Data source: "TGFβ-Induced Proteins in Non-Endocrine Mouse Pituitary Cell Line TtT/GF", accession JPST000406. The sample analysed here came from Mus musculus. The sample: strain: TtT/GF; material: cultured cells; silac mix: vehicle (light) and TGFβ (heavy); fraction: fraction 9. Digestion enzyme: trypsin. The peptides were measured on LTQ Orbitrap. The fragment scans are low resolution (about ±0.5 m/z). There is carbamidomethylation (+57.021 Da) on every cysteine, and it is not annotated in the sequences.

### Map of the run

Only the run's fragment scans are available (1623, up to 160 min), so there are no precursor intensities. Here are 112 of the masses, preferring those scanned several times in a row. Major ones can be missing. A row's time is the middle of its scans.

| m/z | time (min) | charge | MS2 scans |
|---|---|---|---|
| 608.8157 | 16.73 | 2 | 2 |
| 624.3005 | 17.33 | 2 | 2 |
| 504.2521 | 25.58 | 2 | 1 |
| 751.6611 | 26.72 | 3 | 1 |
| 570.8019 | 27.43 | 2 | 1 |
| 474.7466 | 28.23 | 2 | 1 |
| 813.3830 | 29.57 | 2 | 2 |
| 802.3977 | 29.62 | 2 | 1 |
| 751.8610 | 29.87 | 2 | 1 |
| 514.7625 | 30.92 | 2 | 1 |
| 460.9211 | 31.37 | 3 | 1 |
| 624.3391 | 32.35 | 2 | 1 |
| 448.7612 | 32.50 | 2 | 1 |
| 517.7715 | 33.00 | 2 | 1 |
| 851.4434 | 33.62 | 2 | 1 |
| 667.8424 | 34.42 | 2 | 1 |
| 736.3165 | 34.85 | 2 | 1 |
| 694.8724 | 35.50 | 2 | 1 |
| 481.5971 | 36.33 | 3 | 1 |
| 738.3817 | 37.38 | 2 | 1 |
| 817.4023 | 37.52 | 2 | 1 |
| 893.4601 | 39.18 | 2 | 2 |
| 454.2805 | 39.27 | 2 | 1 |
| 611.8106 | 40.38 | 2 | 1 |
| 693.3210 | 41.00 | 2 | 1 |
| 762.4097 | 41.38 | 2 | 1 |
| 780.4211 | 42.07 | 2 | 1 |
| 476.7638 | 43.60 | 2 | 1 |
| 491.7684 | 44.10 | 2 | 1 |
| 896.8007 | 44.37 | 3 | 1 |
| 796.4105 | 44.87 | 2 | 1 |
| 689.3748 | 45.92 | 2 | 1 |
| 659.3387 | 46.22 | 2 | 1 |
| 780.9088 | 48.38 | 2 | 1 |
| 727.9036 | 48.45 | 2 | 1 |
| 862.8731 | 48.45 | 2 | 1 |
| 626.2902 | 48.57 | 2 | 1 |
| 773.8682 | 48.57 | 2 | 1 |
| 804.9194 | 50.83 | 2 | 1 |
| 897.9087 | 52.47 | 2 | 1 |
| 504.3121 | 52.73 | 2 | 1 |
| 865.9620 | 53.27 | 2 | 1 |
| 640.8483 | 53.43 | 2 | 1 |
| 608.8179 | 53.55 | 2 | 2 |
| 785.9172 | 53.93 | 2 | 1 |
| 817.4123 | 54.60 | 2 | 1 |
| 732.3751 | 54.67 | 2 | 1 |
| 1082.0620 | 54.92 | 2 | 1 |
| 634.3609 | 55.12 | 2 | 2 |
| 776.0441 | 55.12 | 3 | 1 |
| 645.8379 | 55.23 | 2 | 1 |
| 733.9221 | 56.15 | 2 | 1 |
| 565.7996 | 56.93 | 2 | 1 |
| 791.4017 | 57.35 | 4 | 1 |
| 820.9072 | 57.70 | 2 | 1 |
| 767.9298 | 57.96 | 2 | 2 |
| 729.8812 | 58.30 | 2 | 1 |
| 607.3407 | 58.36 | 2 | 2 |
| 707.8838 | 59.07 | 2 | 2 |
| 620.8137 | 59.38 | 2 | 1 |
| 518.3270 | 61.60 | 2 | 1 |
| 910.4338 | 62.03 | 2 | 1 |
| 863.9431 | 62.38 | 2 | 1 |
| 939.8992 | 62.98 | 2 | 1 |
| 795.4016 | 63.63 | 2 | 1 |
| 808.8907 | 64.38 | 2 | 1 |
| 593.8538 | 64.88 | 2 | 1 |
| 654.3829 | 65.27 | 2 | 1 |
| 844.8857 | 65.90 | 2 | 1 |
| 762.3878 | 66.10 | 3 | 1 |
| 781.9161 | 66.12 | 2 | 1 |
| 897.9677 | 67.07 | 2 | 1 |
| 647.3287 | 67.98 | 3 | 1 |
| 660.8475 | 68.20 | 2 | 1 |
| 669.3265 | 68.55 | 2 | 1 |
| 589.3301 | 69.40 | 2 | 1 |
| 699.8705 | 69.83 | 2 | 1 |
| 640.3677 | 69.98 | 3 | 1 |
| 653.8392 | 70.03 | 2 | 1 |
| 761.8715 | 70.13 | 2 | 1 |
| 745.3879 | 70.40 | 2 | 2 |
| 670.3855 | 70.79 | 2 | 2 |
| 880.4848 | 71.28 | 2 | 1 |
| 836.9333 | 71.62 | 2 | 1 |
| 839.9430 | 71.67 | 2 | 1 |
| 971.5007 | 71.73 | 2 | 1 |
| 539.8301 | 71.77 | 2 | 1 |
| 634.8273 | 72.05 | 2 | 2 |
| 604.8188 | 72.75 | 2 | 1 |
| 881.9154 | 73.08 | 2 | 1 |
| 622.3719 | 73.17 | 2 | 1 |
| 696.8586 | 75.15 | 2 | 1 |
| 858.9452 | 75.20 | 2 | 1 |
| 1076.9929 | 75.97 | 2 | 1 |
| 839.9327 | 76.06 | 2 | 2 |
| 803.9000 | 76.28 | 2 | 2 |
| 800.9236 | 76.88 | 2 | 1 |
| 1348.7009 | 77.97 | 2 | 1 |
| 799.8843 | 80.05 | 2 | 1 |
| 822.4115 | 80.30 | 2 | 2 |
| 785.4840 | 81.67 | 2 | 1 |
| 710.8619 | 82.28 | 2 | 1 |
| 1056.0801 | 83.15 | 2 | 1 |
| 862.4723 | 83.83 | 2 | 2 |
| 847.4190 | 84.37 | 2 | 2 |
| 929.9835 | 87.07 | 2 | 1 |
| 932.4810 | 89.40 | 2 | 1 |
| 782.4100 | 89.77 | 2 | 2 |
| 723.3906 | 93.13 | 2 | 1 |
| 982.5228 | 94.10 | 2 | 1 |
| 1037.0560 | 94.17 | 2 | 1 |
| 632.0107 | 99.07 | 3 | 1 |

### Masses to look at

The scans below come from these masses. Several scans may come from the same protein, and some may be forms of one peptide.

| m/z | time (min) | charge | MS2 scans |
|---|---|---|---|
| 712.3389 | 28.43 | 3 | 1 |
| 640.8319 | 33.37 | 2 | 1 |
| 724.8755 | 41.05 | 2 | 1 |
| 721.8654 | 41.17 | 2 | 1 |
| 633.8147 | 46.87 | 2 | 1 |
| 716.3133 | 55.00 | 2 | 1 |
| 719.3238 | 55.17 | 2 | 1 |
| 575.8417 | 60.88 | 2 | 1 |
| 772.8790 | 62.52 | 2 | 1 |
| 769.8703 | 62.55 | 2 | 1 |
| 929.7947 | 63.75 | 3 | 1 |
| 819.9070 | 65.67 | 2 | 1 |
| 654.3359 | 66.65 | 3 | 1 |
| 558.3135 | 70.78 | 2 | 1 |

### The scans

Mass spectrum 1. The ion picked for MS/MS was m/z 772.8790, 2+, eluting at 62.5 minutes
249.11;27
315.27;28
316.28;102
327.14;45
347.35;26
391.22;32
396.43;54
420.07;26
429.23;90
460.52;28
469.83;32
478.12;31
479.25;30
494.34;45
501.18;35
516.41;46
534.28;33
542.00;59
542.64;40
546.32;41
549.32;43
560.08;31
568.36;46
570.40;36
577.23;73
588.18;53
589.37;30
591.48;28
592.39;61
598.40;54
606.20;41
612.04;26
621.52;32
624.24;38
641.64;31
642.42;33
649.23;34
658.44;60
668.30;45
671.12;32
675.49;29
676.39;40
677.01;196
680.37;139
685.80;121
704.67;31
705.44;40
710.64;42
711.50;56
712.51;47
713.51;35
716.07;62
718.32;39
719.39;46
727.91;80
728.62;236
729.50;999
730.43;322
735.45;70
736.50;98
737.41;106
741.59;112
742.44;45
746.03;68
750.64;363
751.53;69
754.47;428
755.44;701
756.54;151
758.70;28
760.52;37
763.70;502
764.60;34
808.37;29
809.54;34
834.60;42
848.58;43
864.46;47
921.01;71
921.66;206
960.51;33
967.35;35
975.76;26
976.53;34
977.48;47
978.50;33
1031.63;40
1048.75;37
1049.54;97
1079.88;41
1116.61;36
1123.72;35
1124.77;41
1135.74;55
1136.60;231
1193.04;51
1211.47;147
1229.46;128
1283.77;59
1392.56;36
Best hit: SSSFSQSEYLIYK[+6.0201] [near certain]
Protein: Protein mono-ADP-ribosyltransferase PARP3 (Parp3, Q3ULW8)
Annotation: 316.28 = y2 +YK[+6.0201], 429.23 = y3 +I, 705.44 = y5 +YL, 834.60 = y6 +E, 921.66 = y7 +S, 1049.54 = y8 +Q, 1136.60 = y9 +S, 1283.77 = y10 +F, 685.80 = y11²⁺ +S, 729.50 = y12²⁺ +S, 624.24 = b6, 1116.61 = b10, 1229.46 = b11 +I, 1392.56 = b12 +Y, 1031.63 = y8-H2O, 677.01 = y11-H2O²⁺, 391.22 = b4-H2O, 478.12 = b5-H2O, 606.20 = b6-H2O, 1211.47 = b11-H2O, 763.70 = p-H2O²⁺

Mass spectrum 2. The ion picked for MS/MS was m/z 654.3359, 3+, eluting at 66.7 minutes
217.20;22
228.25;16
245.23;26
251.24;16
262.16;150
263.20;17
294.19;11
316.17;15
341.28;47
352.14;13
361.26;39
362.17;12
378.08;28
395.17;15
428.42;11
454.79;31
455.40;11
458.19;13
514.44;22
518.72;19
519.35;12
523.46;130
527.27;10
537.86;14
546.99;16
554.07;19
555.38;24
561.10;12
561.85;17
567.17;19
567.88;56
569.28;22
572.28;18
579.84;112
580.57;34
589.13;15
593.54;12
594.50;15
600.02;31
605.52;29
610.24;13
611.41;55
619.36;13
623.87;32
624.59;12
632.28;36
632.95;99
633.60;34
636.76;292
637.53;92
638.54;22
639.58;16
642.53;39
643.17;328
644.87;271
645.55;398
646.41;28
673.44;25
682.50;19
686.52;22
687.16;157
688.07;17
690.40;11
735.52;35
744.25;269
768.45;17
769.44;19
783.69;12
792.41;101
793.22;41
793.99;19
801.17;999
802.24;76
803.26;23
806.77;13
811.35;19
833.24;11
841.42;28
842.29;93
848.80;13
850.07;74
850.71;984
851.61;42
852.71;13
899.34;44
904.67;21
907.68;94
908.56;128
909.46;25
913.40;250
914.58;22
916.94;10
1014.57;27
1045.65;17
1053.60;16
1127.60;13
Best hit: FNVNNTILHPEIVECR[+6.0201] [near certain]
Protein: Xaa-Pro dipeptidase (Pepd, Q11136)
Annotation: 341.28 = y2 +CR[+6.0201], 569.28 = y4 +VE, 908.56 = y7 +PEI, 454.79 = y7²⁺, 523.46 = y8²⁺ +H, 579.84 = y9²⁺ +L, 636.76 = y10²⁺ +I, 687.16 = y11²⁺ +T, 744.25 = y12²⁺ +N, 801.17 = y13²⁺ +N, 850.71 = y14²⁺ +V, 907.68 = y15²⁺ +N, 262.16 = b2 +FN, 361.26 = b3 +V, 245.23 = b2-NH3, 673.44 = b6-NH3, 792.41 = y13-H2O²⁺ or y13-NH3²⁺, 362.17 = b3 M+1, 909.46 = y7 M+1

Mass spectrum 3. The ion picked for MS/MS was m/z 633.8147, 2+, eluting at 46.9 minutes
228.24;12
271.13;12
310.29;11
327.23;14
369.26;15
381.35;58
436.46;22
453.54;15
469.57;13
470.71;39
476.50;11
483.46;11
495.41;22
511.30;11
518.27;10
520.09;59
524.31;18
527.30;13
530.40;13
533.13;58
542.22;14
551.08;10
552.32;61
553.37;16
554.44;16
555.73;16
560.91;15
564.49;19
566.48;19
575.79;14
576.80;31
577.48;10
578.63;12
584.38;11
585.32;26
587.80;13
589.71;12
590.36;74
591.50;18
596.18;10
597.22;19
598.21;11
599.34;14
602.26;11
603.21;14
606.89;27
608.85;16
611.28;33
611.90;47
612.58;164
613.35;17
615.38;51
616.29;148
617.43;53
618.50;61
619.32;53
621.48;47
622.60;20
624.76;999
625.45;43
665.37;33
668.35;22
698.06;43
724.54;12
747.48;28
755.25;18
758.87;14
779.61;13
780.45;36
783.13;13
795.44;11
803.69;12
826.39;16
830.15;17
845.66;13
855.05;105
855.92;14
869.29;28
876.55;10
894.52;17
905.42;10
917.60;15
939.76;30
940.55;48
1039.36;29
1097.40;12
Best hit: QVVCDLGNPMK[+6.0201] [near certain]
Protein: Integrin alpha-V (Itgav, P43406)
Annotation: 381.35 = y3 +PMK[+6.0201], 495.41 = y4 +N, 552.32 = y5 +G, 665.37 = y6 +L, 780.45 = y7 +D, 940.55 = y8 +C, 470.71 = y8²⁺, 585.32 = b5-NH3, 869.29 = b8-NH3, 624.76 = p-H2O²⁺, 553.37 = y5 M+1

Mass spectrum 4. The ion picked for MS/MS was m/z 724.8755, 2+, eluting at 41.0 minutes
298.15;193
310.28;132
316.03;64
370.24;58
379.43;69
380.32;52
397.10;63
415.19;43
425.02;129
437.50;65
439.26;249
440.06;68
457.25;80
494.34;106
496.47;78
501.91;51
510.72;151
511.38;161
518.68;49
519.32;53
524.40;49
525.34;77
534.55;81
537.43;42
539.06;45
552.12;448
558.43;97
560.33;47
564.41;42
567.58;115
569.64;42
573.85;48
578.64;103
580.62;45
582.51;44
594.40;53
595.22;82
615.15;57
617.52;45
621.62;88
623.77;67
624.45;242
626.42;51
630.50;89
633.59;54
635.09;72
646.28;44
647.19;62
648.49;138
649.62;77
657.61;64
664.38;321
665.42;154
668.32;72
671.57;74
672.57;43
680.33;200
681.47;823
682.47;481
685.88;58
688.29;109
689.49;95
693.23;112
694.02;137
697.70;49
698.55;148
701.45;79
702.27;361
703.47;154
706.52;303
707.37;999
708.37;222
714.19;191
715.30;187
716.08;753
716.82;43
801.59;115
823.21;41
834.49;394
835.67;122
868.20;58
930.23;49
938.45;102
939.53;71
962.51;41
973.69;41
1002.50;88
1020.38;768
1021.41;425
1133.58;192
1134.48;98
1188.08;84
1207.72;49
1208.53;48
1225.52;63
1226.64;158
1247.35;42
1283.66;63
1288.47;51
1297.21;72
Best hit: TTIIWDAHTGEAK[+6.0201] [near certain]
Protein: F-box-like/WD repeat-containing protein TBL1X (Tbl1x, Q9QXE7) (or a close relative)
Annotation: 511.38 = y5, 648.49 = y6 +H, 834.49 = y8 +DA, 1020.38 = y9 +W, 510.72 = y9²⁺, 1133.58 = y10 +I, 567.58 = y10²⁺, 801.59 = b7, 938.45 = b8 +H, 1225.52 = b11 +TGE, 494.34 = y5-NH3, 701.45 = y7-H2O, 1002.50 = y9-H2O, 298.15 = b3-H2O, 1207.72 = b11-H2O, 716.08 = p-H2O²⁺, 649.62 = y6 M+1, 835.67 = y8 M+1, 939.53 = b8 M+1, 1021.41 = y9 M+1, 1134.48 = y10 M+1

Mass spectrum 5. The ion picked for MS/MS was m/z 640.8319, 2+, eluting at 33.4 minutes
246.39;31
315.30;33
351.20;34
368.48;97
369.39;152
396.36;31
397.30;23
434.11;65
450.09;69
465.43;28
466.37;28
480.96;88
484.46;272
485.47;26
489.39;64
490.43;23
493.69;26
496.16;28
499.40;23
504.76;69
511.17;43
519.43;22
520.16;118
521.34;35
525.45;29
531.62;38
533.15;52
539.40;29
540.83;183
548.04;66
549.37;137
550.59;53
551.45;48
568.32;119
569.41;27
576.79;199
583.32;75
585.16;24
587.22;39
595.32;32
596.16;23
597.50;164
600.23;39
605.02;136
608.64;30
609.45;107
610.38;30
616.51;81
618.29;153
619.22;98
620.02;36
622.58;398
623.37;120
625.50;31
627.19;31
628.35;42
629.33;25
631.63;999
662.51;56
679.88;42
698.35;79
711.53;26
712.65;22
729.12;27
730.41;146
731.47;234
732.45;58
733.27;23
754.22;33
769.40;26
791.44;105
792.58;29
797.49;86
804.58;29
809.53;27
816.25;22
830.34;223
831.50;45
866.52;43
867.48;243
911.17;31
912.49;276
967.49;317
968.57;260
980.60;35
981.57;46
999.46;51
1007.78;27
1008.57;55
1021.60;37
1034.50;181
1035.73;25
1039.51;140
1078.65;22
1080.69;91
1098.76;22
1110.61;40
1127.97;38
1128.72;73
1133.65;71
Best hit: AGIATHFVDSEK[+6.0201] [near certain]
Protein: 3-hydroxyisobutyryl-CoA hydrolase, mitochondrial (Hibch, Q8QZS1)
Annotation: 369.39 = y3 +SEK[+6.0201], 583.32 = y5 +VD, 730.41 = y6 +F, 867.48 = y7 +H, 1039.51 = y9 +AT, 576.79 = y10²⁺ +I, 698.35 = b7, 797.49 = b8 +V, 912.49 = b9 +D, 999.46 = b10 +S, 1128.72 = b11 +E, 351.20 = y3-H2O, 1021.60 = y9-H2O, 396.36 = b5-H2O, 981.57 = b10-H2O, 1110.61 = b11-H2O, 631.63 = p-H2O²⁺

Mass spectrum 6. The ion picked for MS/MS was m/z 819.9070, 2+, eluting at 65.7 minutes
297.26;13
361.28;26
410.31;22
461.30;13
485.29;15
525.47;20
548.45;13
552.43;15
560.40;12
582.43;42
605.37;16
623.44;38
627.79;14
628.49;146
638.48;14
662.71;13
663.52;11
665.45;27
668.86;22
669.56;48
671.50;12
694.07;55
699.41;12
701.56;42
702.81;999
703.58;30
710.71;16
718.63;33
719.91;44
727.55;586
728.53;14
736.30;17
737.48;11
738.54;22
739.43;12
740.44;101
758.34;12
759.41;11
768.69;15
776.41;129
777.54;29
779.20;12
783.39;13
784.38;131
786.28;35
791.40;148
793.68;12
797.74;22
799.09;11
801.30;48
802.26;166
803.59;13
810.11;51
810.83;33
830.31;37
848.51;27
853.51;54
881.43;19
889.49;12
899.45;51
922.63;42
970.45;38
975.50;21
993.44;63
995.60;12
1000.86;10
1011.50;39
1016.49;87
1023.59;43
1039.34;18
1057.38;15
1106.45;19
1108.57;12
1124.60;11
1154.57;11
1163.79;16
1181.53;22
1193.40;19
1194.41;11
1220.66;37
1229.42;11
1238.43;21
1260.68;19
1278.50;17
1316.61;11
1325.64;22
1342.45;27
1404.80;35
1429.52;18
Best hit: YAPSGFYIASGDISGK[+6.0201] [near certain]
Protein: WD repeat-containing protein 1 (Wdr1, O88342)
Annotation: 410.31 = y4, 582.43 = y6 +GD, 669.56 = y7 +S, 740.44 = y8 +A, 853.51 = y9 +I, 1016.49 = y10 +Y, 1220.66 = y12 +GF, 1404.80 = y14 +PS, 702.81 = y14²⁺, 738.54 = y15²⁺ +A, 623.44 = b6, 786.28 = b7 +Y, 899.45 = b8 +I, 970.45 = b9 +A

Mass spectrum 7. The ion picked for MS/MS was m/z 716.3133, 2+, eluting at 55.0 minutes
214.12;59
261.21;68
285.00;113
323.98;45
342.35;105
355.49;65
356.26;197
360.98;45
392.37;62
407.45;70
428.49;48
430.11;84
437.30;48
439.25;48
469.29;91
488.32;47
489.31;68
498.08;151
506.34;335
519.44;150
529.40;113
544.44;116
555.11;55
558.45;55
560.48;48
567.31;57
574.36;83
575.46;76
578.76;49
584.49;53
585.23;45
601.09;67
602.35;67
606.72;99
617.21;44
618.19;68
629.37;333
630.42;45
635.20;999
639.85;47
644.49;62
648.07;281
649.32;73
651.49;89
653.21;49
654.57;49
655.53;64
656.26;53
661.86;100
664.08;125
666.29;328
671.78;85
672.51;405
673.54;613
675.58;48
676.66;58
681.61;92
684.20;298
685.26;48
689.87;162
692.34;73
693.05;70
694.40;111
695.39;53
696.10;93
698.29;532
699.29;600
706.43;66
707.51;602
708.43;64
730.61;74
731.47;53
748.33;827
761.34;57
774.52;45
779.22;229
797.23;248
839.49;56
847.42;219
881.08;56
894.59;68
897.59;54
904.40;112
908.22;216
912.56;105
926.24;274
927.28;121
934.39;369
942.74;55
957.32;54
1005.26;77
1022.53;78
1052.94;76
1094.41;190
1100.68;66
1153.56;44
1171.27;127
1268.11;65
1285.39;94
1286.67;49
Best hit: SSYCSVIENMNK [near certain]
Protein: Ankycorbin (Rai14, Q9EP71)
Annotation: 261.21 = y2 +NK, 506.34 = y4 +NM, 635.20 = y5 +E, 748.33 = y6 +I, 847.42 = y7 +V, 934.39 = y8 +S, 1094.41 = y9 +C, 629.37 = y10²⁺ +Y, 672.51 = y11²⁺ +S, 498.08 = b4, 585.23 = b5 +S, 684.20 = b6 +V, 797.23 = b7 +I, 926.24 = b8 +E, 1171.27 = b10 +NM, 1285.39 = b11 +N, 617.21 = y5-H2O, 618.19 = y5-NH3, 779.22 = b7-H2O, 908.22 = b8-H2O, 707.51 = p-H2O²⁺, 685.26 = b6 M+1, 927.28 = b8 M+1

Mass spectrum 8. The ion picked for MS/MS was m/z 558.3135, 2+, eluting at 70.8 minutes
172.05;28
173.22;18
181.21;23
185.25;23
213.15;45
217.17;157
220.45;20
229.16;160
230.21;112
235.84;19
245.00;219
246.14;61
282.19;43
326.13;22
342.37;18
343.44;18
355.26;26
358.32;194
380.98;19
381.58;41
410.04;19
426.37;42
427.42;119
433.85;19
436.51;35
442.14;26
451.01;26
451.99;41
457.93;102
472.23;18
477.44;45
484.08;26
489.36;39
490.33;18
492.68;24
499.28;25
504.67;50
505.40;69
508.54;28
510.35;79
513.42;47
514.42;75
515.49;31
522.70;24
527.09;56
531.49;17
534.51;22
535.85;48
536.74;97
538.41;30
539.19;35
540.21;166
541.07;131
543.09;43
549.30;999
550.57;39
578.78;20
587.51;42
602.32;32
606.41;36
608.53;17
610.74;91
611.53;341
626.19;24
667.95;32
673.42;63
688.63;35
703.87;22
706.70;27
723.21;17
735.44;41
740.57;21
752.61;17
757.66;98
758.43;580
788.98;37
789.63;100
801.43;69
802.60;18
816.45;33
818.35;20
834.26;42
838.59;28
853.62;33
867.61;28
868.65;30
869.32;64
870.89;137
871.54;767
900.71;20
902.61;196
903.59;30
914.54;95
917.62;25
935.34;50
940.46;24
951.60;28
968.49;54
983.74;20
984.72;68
Best hit: MLLFTEVTR[+6.0201] [near certain]
Protein: Rab GDP dissociation inhibitor beta (Gdi2, Q61598)
Annotation: 181.21 = y1 +R[+6.0201], 282.19 = y2 +T, 510.35 = y4 +EV, 611.53 = y5 +T, 758.43 = y6 +F, 871.54 = y7 +L, 984.72 = y8 +L, 245.00 = b2 +ML, 358.32 = b3 +L, 505.40 = b4 +F, 606.41 = b5 +T, 735.44 = b6 +E, 740.57 = y6-H2O, 853.62 = y7-H2O, 427.42 = y7-H2O²⁺, 816.45 = b7-H2O, 917.62 = b8-H2O, 217.17 = a2, 549.30 = p-H2O²⁺

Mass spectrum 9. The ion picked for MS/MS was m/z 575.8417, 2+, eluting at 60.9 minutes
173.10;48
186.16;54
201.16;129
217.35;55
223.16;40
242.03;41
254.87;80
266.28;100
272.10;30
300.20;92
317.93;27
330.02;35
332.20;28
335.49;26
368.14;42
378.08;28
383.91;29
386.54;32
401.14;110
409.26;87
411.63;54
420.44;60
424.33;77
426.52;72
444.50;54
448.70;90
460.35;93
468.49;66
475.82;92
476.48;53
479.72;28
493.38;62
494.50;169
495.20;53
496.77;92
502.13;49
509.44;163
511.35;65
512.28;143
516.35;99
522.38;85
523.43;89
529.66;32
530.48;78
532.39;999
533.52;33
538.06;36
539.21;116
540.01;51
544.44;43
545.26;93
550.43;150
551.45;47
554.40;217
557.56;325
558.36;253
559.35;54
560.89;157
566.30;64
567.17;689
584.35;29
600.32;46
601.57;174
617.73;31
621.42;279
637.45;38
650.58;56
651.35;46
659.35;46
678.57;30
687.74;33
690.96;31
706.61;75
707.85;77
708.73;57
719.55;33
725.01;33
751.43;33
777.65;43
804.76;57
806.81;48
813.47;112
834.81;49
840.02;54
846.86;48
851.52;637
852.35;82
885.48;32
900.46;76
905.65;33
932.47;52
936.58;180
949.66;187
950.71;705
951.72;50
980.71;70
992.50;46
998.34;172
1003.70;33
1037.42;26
Best hit: TVVTEAGNLLK[+6.0201] [near certain]
Protein: Prosaposin (Psap, Q61207)
Annotation: 266.28 = y2 +LK[+6.0201], 493.38 = y4 +NL, 550.43 = y5 +G, 621.42 = y6 +A, 851.52 = y8 +TE, 950.71 = y9 +V, 475.82 = y9²⁺, 201.16 = b2 +TV, 300.20 = b3 +V, 401.14 = b4 +T, 885.48 = b9, 516.35 = y10-H2O²⁺, 512.28 = b5-H2O, 173.10 = a2, 567.17 = p-H2O²⁺, 551.45 = y5 M+1, 852.35 = y8 M+1, 951.72 = y9 M+1

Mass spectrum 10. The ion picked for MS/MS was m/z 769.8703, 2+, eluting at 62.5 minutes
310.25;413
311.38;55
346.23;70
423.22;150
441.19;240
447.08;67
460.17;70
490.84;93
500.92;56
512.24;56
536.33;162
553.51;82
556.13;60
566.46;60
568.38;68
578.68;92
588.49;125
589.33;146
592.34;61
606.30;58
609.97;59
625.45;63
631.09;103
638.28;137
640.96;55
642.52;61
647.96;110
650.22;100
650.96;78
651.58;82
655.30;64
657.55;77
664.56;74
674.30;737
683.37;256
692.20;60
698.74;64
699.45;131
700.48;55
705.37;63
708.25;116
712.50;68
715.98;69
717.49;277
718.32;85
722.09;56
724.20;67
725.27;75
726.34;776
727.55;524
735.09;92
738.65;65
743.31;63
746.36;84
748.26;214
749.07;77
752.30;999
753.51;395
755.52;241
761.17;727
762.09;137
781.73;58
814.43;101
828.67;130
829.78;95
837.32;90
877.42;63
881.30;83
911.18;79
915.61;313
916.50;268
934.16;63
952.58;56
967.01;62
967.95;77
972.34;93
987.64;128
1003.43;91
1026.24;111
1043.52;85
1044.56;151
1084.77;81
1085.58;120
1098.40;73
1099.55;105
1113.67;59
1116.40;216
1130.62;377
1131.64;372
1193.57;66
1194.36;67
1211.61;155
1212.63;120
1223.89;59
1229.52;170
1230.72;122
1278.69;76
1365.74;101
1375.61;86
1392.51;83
Compared with scan 1, this peptide measures about 6.02 Da lighter. Shared peaks include scan 1's b10, b11 and b12. Shifted by that mass: scan 1's y2 to 310.25, y3 to 423.22, y5 to 699.45, y6 to 828.67, y7 to 915.61.
Best hit: SSSFSQSEYLIYK [near certain]
Protein: Protein mono-ADP-ribosyltransferase PARP3 (Parp3, Q3ULW8)
Annotation: 310.25 = y2 +YK, 423.22 = y3 +I, 536.33 = y4 +L, 699.45 = y5 +Y, 828.67 = y6 +E, 915.61 = y7 +S, 1043.52 = y8 +Q, 1130.62 = y9 +S, 726.34 = y12²⁺ +SSF, 1003.43 = b9, 1116.40 = b10 +L, 1229.52 = b11 +I, 1392.51 = b12 +Y, 1113.67 = y9-NH3, 606.30 = b6-H2O, 1098.40 = b10-H2O, 1099.55 = b10-NH3, 1211.61 = b11-H2O, 1375.61 = b12-NH3, 761.17 = p-H2O²⁺, 700.48 = y5 M+1, 1212.63 = b11-H2O M+1

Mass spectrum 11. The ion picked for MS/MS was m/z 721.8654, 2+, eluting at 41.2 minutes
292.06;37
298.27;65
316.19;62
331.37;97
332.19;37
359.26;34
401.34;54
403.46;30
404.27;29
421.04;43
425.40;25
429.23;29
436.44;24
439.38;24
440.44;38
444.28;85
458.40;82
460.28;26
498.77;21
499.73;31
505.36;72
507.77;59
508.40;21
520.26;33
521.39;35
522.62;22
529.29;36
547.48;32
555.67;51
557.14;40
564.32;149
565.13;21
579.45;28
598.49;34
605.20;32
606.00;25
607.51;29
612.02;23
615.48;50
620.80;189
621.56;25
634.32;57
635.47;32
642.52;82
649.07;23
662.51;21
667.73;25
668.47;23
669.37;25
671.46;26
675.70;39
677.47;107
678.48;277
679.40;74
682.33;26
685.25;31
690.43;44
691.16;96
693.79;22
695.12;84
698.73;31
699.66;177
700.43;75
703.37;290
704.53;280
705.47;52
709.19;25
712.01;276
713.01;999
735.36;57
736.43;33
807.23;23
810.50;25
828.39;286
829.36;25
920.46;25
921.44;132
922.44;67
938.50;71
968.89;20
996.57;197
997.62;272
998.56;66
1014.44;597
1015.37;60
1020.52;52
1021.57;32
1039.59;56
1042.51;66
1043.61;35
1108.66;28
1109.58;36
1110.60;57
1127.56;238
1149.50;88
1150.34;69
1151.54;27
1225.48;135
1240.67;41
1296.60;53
Against scan 4, the neutral mass is about 6.02 Da lighter. The peaks in common include scan 4's b8 and b11. Shifted by that mass: that scan's y5 to 505.36, y6 to 642.52, y8 to 828.39, y9 to 1014.44, y10 to 1127.56.
Best hit: TTIIWDAHTGEAK [near certain]
Protein: F-box-like/WD repeat-containing protein TBL1X (Tbl1x, Q9QXE7) (or a close relative)
Annotation: 505.36 = y5, 642.52 = y6 +H, 828.39 = y8 +DA, 1014.44 = y9 +W, 1127.56 = y10 +I, 564.32 = y10²⁺, 1240.67 = y11 +I, 620.80 = y11²⁺, 316.19 = b3 +TTI, 429.23 = b4 +I, 615.48 = b5 +W, 938.50 = b8 +DAH, 1039.59 = b9 +T, 1225.48 = b11 +GE, 1296.60 = b12 +A, 996.57 = y9-H2O, 1109.58 = y10-H2O, 298.27 = b3-H2O, 920.46 = b8-H2O, 401.34 = a4, 713.01 = p-H2O²⁺, 829.36 = y8 M+1, 1015.37 = y9 M+1

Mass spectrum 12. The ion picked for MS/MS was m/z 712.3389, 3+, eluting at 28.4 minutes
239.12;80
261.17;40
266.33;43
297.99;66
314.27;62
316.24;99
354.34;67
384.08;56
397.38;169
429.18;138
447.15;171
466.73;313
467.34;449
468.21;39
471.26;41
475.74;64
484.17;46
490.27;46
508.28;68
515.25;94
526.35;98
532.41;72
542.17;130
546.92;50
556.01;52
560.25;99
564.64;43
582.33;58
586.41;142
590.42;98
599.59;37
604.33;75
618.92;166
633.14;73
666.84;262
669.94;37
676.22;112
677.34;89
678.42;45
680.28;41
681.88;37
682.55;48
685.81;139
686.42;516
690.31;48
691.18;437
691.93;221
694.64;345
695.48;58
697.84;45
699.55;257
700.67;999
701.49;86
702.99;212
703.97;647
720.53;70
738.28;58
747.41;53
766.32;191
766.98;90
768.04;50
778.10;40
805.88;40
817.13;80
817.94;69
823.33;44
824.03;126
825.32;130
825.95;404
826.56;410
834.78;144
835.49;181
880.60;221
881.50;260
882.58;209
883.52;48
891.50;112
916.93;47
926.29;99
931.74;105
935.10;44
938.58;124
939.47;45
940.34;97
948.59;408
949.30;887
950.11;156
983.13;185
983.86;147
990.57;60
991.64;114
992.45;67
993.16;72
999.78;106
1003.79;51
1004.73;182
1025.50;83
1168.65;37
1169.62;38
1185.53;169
Best hit: HTHIDK[+6.0201]PDCSGPAMDISNK[+6.0201] [near certain]
Protein: Transmembrane 9 superfamily member 2 (Tm9sf2, P58021)
Annotation: 354.34 = y3 +SNK[+6.0201], 467.34 = y4 +I, 582.33 = y5 +D, 881.50 = y8 +PAM, 938.58 = y9 +G, 1025.50 = y10 +S, 1185.53 = y11 +C, 699.55 = y13²⁺ +PD, 824.03 = y15²⁺ +DK[+6.0201], 880.60 = y16²⁺ +I, 949.30 = y17²⁺ +H, 999.78 = y18²⁺ +T, 239.12 = b2 +HT, 604.33 = b5 +HID, 835.49 = b7 +K[+6.0201]P, 556.01 = b9²⁺ +DC, 676.22 = b12²⁺ +SGP, 834.78 = b15²⁺ +AMD, 891.50 = b16²⁺ +I, 935.10 = b17²⁺ +S, 471.26 = b4-H2O, 586.41 = b5-H2O, 590.42 = b10-H2O²⁺, 618.92 = b11-H2O²⁺, 702.99 = b13-H2O²⁺, 825.95 = b15-H2O²⁺, 983.13 = b18-H2O²⁺, 766.32 = y14²⁺ or y7-H2O, 468.21 = y4 M+1, 939.47 = y9 M+1

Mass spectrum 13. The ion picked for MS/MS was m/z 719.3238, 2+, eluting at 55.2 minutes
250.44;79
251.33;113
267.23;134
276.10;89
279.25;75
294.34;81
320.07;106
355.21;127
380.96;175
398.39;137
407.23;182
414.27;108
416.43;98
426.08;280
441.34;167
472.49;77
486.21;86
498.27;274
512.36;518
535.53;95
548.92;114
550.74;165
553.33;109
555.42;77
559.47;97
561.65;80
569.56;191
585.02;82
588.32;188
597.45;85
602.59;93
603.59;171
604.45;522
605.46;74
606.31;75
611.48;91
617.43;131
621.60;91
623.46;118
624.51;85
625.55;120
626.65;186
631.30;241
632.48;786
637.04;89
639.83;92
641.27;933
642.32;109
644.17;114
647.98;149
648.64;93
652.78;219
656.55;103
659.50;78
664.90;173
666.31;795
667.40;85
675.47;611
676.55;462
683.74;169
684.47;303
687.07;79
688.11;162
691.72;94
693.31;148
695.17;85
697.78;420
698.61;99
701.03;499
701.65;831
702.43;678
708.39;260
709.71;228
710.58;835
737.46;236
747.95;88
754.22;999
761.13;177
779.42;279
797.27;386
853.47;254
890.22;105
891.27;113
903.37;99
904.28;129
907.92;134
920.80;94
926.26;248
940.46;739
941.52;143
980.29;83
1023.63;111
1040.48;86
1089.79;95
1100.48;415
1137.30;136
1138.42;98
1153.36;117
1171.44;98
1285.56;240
Relative to scan 7, this peptide measures about 6.02 Da heavier. Recurring here: scan 7's b4, b5, b6, b7, b8, b10 and b11. Shifted by that mass: scan 7's y2 to 267.23, y4 to 512.36, y5 to 641.27, y6 to 754.22, y7 to 853.47.
Best hit: SSYCSVIENMNK[+6.0201] [near certain]
Protein: Ankycorbin (Rai14, Q9EP71)
Annotation: 267.23 = y2 +NK[+6.0201], 512.36 = y4 +NM, 641.27 = y5 +E, 754.22 = y6 +I, 853.47 = y7 +V, 940.46 = y8 +S, 1100.48 = y9 +C, 550.74 = y9²⁺, 632.48 = y10²⁺ +Y, 498.27 = b4, 585.02 = b5 +S, 684.47 = b6 +V, 797.27 = b7 +I, 926.26 = b8 +E, 1040.48 = b9 +N, 1171.44 = b10 +M, 1285.56 = b11 +N, 320.07 = b3-H2O, 666.31 = b6-H2O, 1153.36 = b10-H2O, 710.58 = p-H2O²⁺, 642.32 = y5 M+1, 667.40 = b6-H2O M+1, 941.52 = y8 M+1

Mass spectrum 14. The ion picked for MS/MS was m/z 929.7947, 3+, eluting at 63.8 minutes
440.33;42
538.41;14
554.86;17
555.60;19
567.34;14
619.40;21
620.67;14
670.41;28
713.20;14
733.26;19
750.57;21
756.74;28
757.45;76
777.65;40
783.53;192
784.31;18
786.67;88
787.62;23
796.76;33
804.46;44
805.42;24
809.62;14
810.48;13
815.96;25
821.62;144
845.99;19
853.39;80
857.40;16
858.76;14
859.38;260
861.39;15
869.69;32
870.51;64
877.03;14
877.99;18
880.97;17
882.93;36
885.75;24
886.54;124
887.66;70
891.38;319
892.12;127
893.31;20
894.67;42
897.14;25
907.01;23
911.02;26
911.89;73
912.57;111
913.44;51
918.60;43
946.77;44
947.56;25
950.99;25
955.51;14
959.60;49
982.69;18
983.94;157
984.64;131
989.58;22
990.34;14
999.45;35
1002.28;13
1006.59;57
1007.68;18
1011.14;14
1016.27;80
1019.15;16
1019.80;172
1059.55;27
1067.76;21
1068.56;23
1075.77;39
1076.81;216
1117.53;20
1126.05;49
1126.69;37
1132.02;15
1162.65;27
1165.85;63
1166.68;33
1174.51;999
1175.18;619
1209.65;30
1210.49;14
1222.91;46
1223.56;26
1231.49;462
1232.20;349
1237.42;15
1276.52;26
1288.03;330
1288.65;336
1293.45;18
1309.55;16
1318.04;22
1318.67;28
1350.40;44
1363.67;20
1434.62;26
Best hit: VILNPVNAGQPLHASNYELSDNAGCK[+6.0201] [near certain]
Protein: Inositol 1,4,5-trisphosphate-gated calcium channel ITPR3 (Itpr3, P70227)
Annotation: 670.41 = y6, 757.45 = y7 +S, 870.51 = y8 +L, 999.45 = y9 +E, 1162.65 = y10 +Y, 1276.52 = y11 +N, 1434.62 = y13 +AS, 786.67 = y14²⁺ +H, 891.38 = y16²⁺ +PL, 983.94 = y18²⁺ +GQ, 1019.80 = y19²⁺ +A, 1076.81 = y20²⁺ +N, 783.53 = y22³⁺ +PV, 1231.49 = y23²⁺ +N, 1288.03 = y24²⁺ +L, 859.38 = y24³⁺, 440.33 = b4, 750.57 = b7 +PVN, 821.62 = b8 +A, 1006.59 = b10 +GQ, 756.74 = b15²⁺, 959.60 = b18²⁺ +NYE, 1016.27 = b19²⁺ +L, 853.39 = y8-NH3 or y24-H2O³⁺, 1174.51 = b22²⁺ or y22²⁺, 1007.68 = b10 M+1

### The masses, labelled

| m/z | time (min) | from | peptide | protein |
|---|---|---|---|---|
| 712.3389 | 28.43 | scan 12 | HTHIDK[+6.0201]PDCSGPAMDISNK[+6.0201] | Tm9sf2 |
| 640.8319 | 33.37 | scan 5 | AGIATHFVDSEK[+6.0201] | Hibch |
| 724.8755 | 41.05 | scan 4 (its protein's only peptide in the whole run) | TTIIWDAHTGEAK[+6.0201] | Tbl1x (or a close relative) (rests on one peptide) |
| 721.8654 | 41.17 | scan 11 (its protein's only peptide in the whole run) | TTIIWDAHTGEAK | Tbl1x (or a close relative) (rests on one peptide) |
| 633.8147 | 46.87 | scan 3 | QVVCDLGNPMK[+6.0201] | Itgav |
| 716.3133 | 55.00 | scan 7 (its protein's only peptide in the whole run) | SSYCSVIENMNK | Rai14 (rests on one peptide) |
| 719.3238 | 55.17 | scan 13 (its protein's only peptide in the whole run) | SSYCSVIENMNK[+6.0201] | Rai14 (rests on one peptide) |
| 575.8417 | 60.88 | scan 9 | TVVTEAGNLLK[+6.0201] | Psap |
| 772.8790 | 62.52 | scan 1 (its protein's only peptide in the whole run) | SSSFSQSEYLIYK[+6.0201] | Parp3 (rests on one peptide) |
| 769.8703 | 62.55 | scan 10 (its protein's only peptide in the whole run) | SSSFSQSEYLIYK | Parp3 (rests on one peptide) |
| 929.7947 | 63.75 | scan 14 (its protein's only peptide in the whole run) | VILNPVNAGQPLHASNYELSDNAGCK[+6.0201] | Itpr3 (rests on one peptide) |
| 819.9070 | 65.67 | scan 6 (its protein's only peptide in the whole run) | YAPSGFYIASGDISGK[+6.0201] | Wdr1 (rests on one peptide) |
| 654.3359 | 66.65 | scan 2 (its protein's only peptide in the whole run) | FNVNNTILHPEIVECR[+6.0201] | Pepd (rests on one peptide) |
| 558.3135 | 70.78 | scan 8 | MLLFTEVTR[+6.0201] | Gdi2 |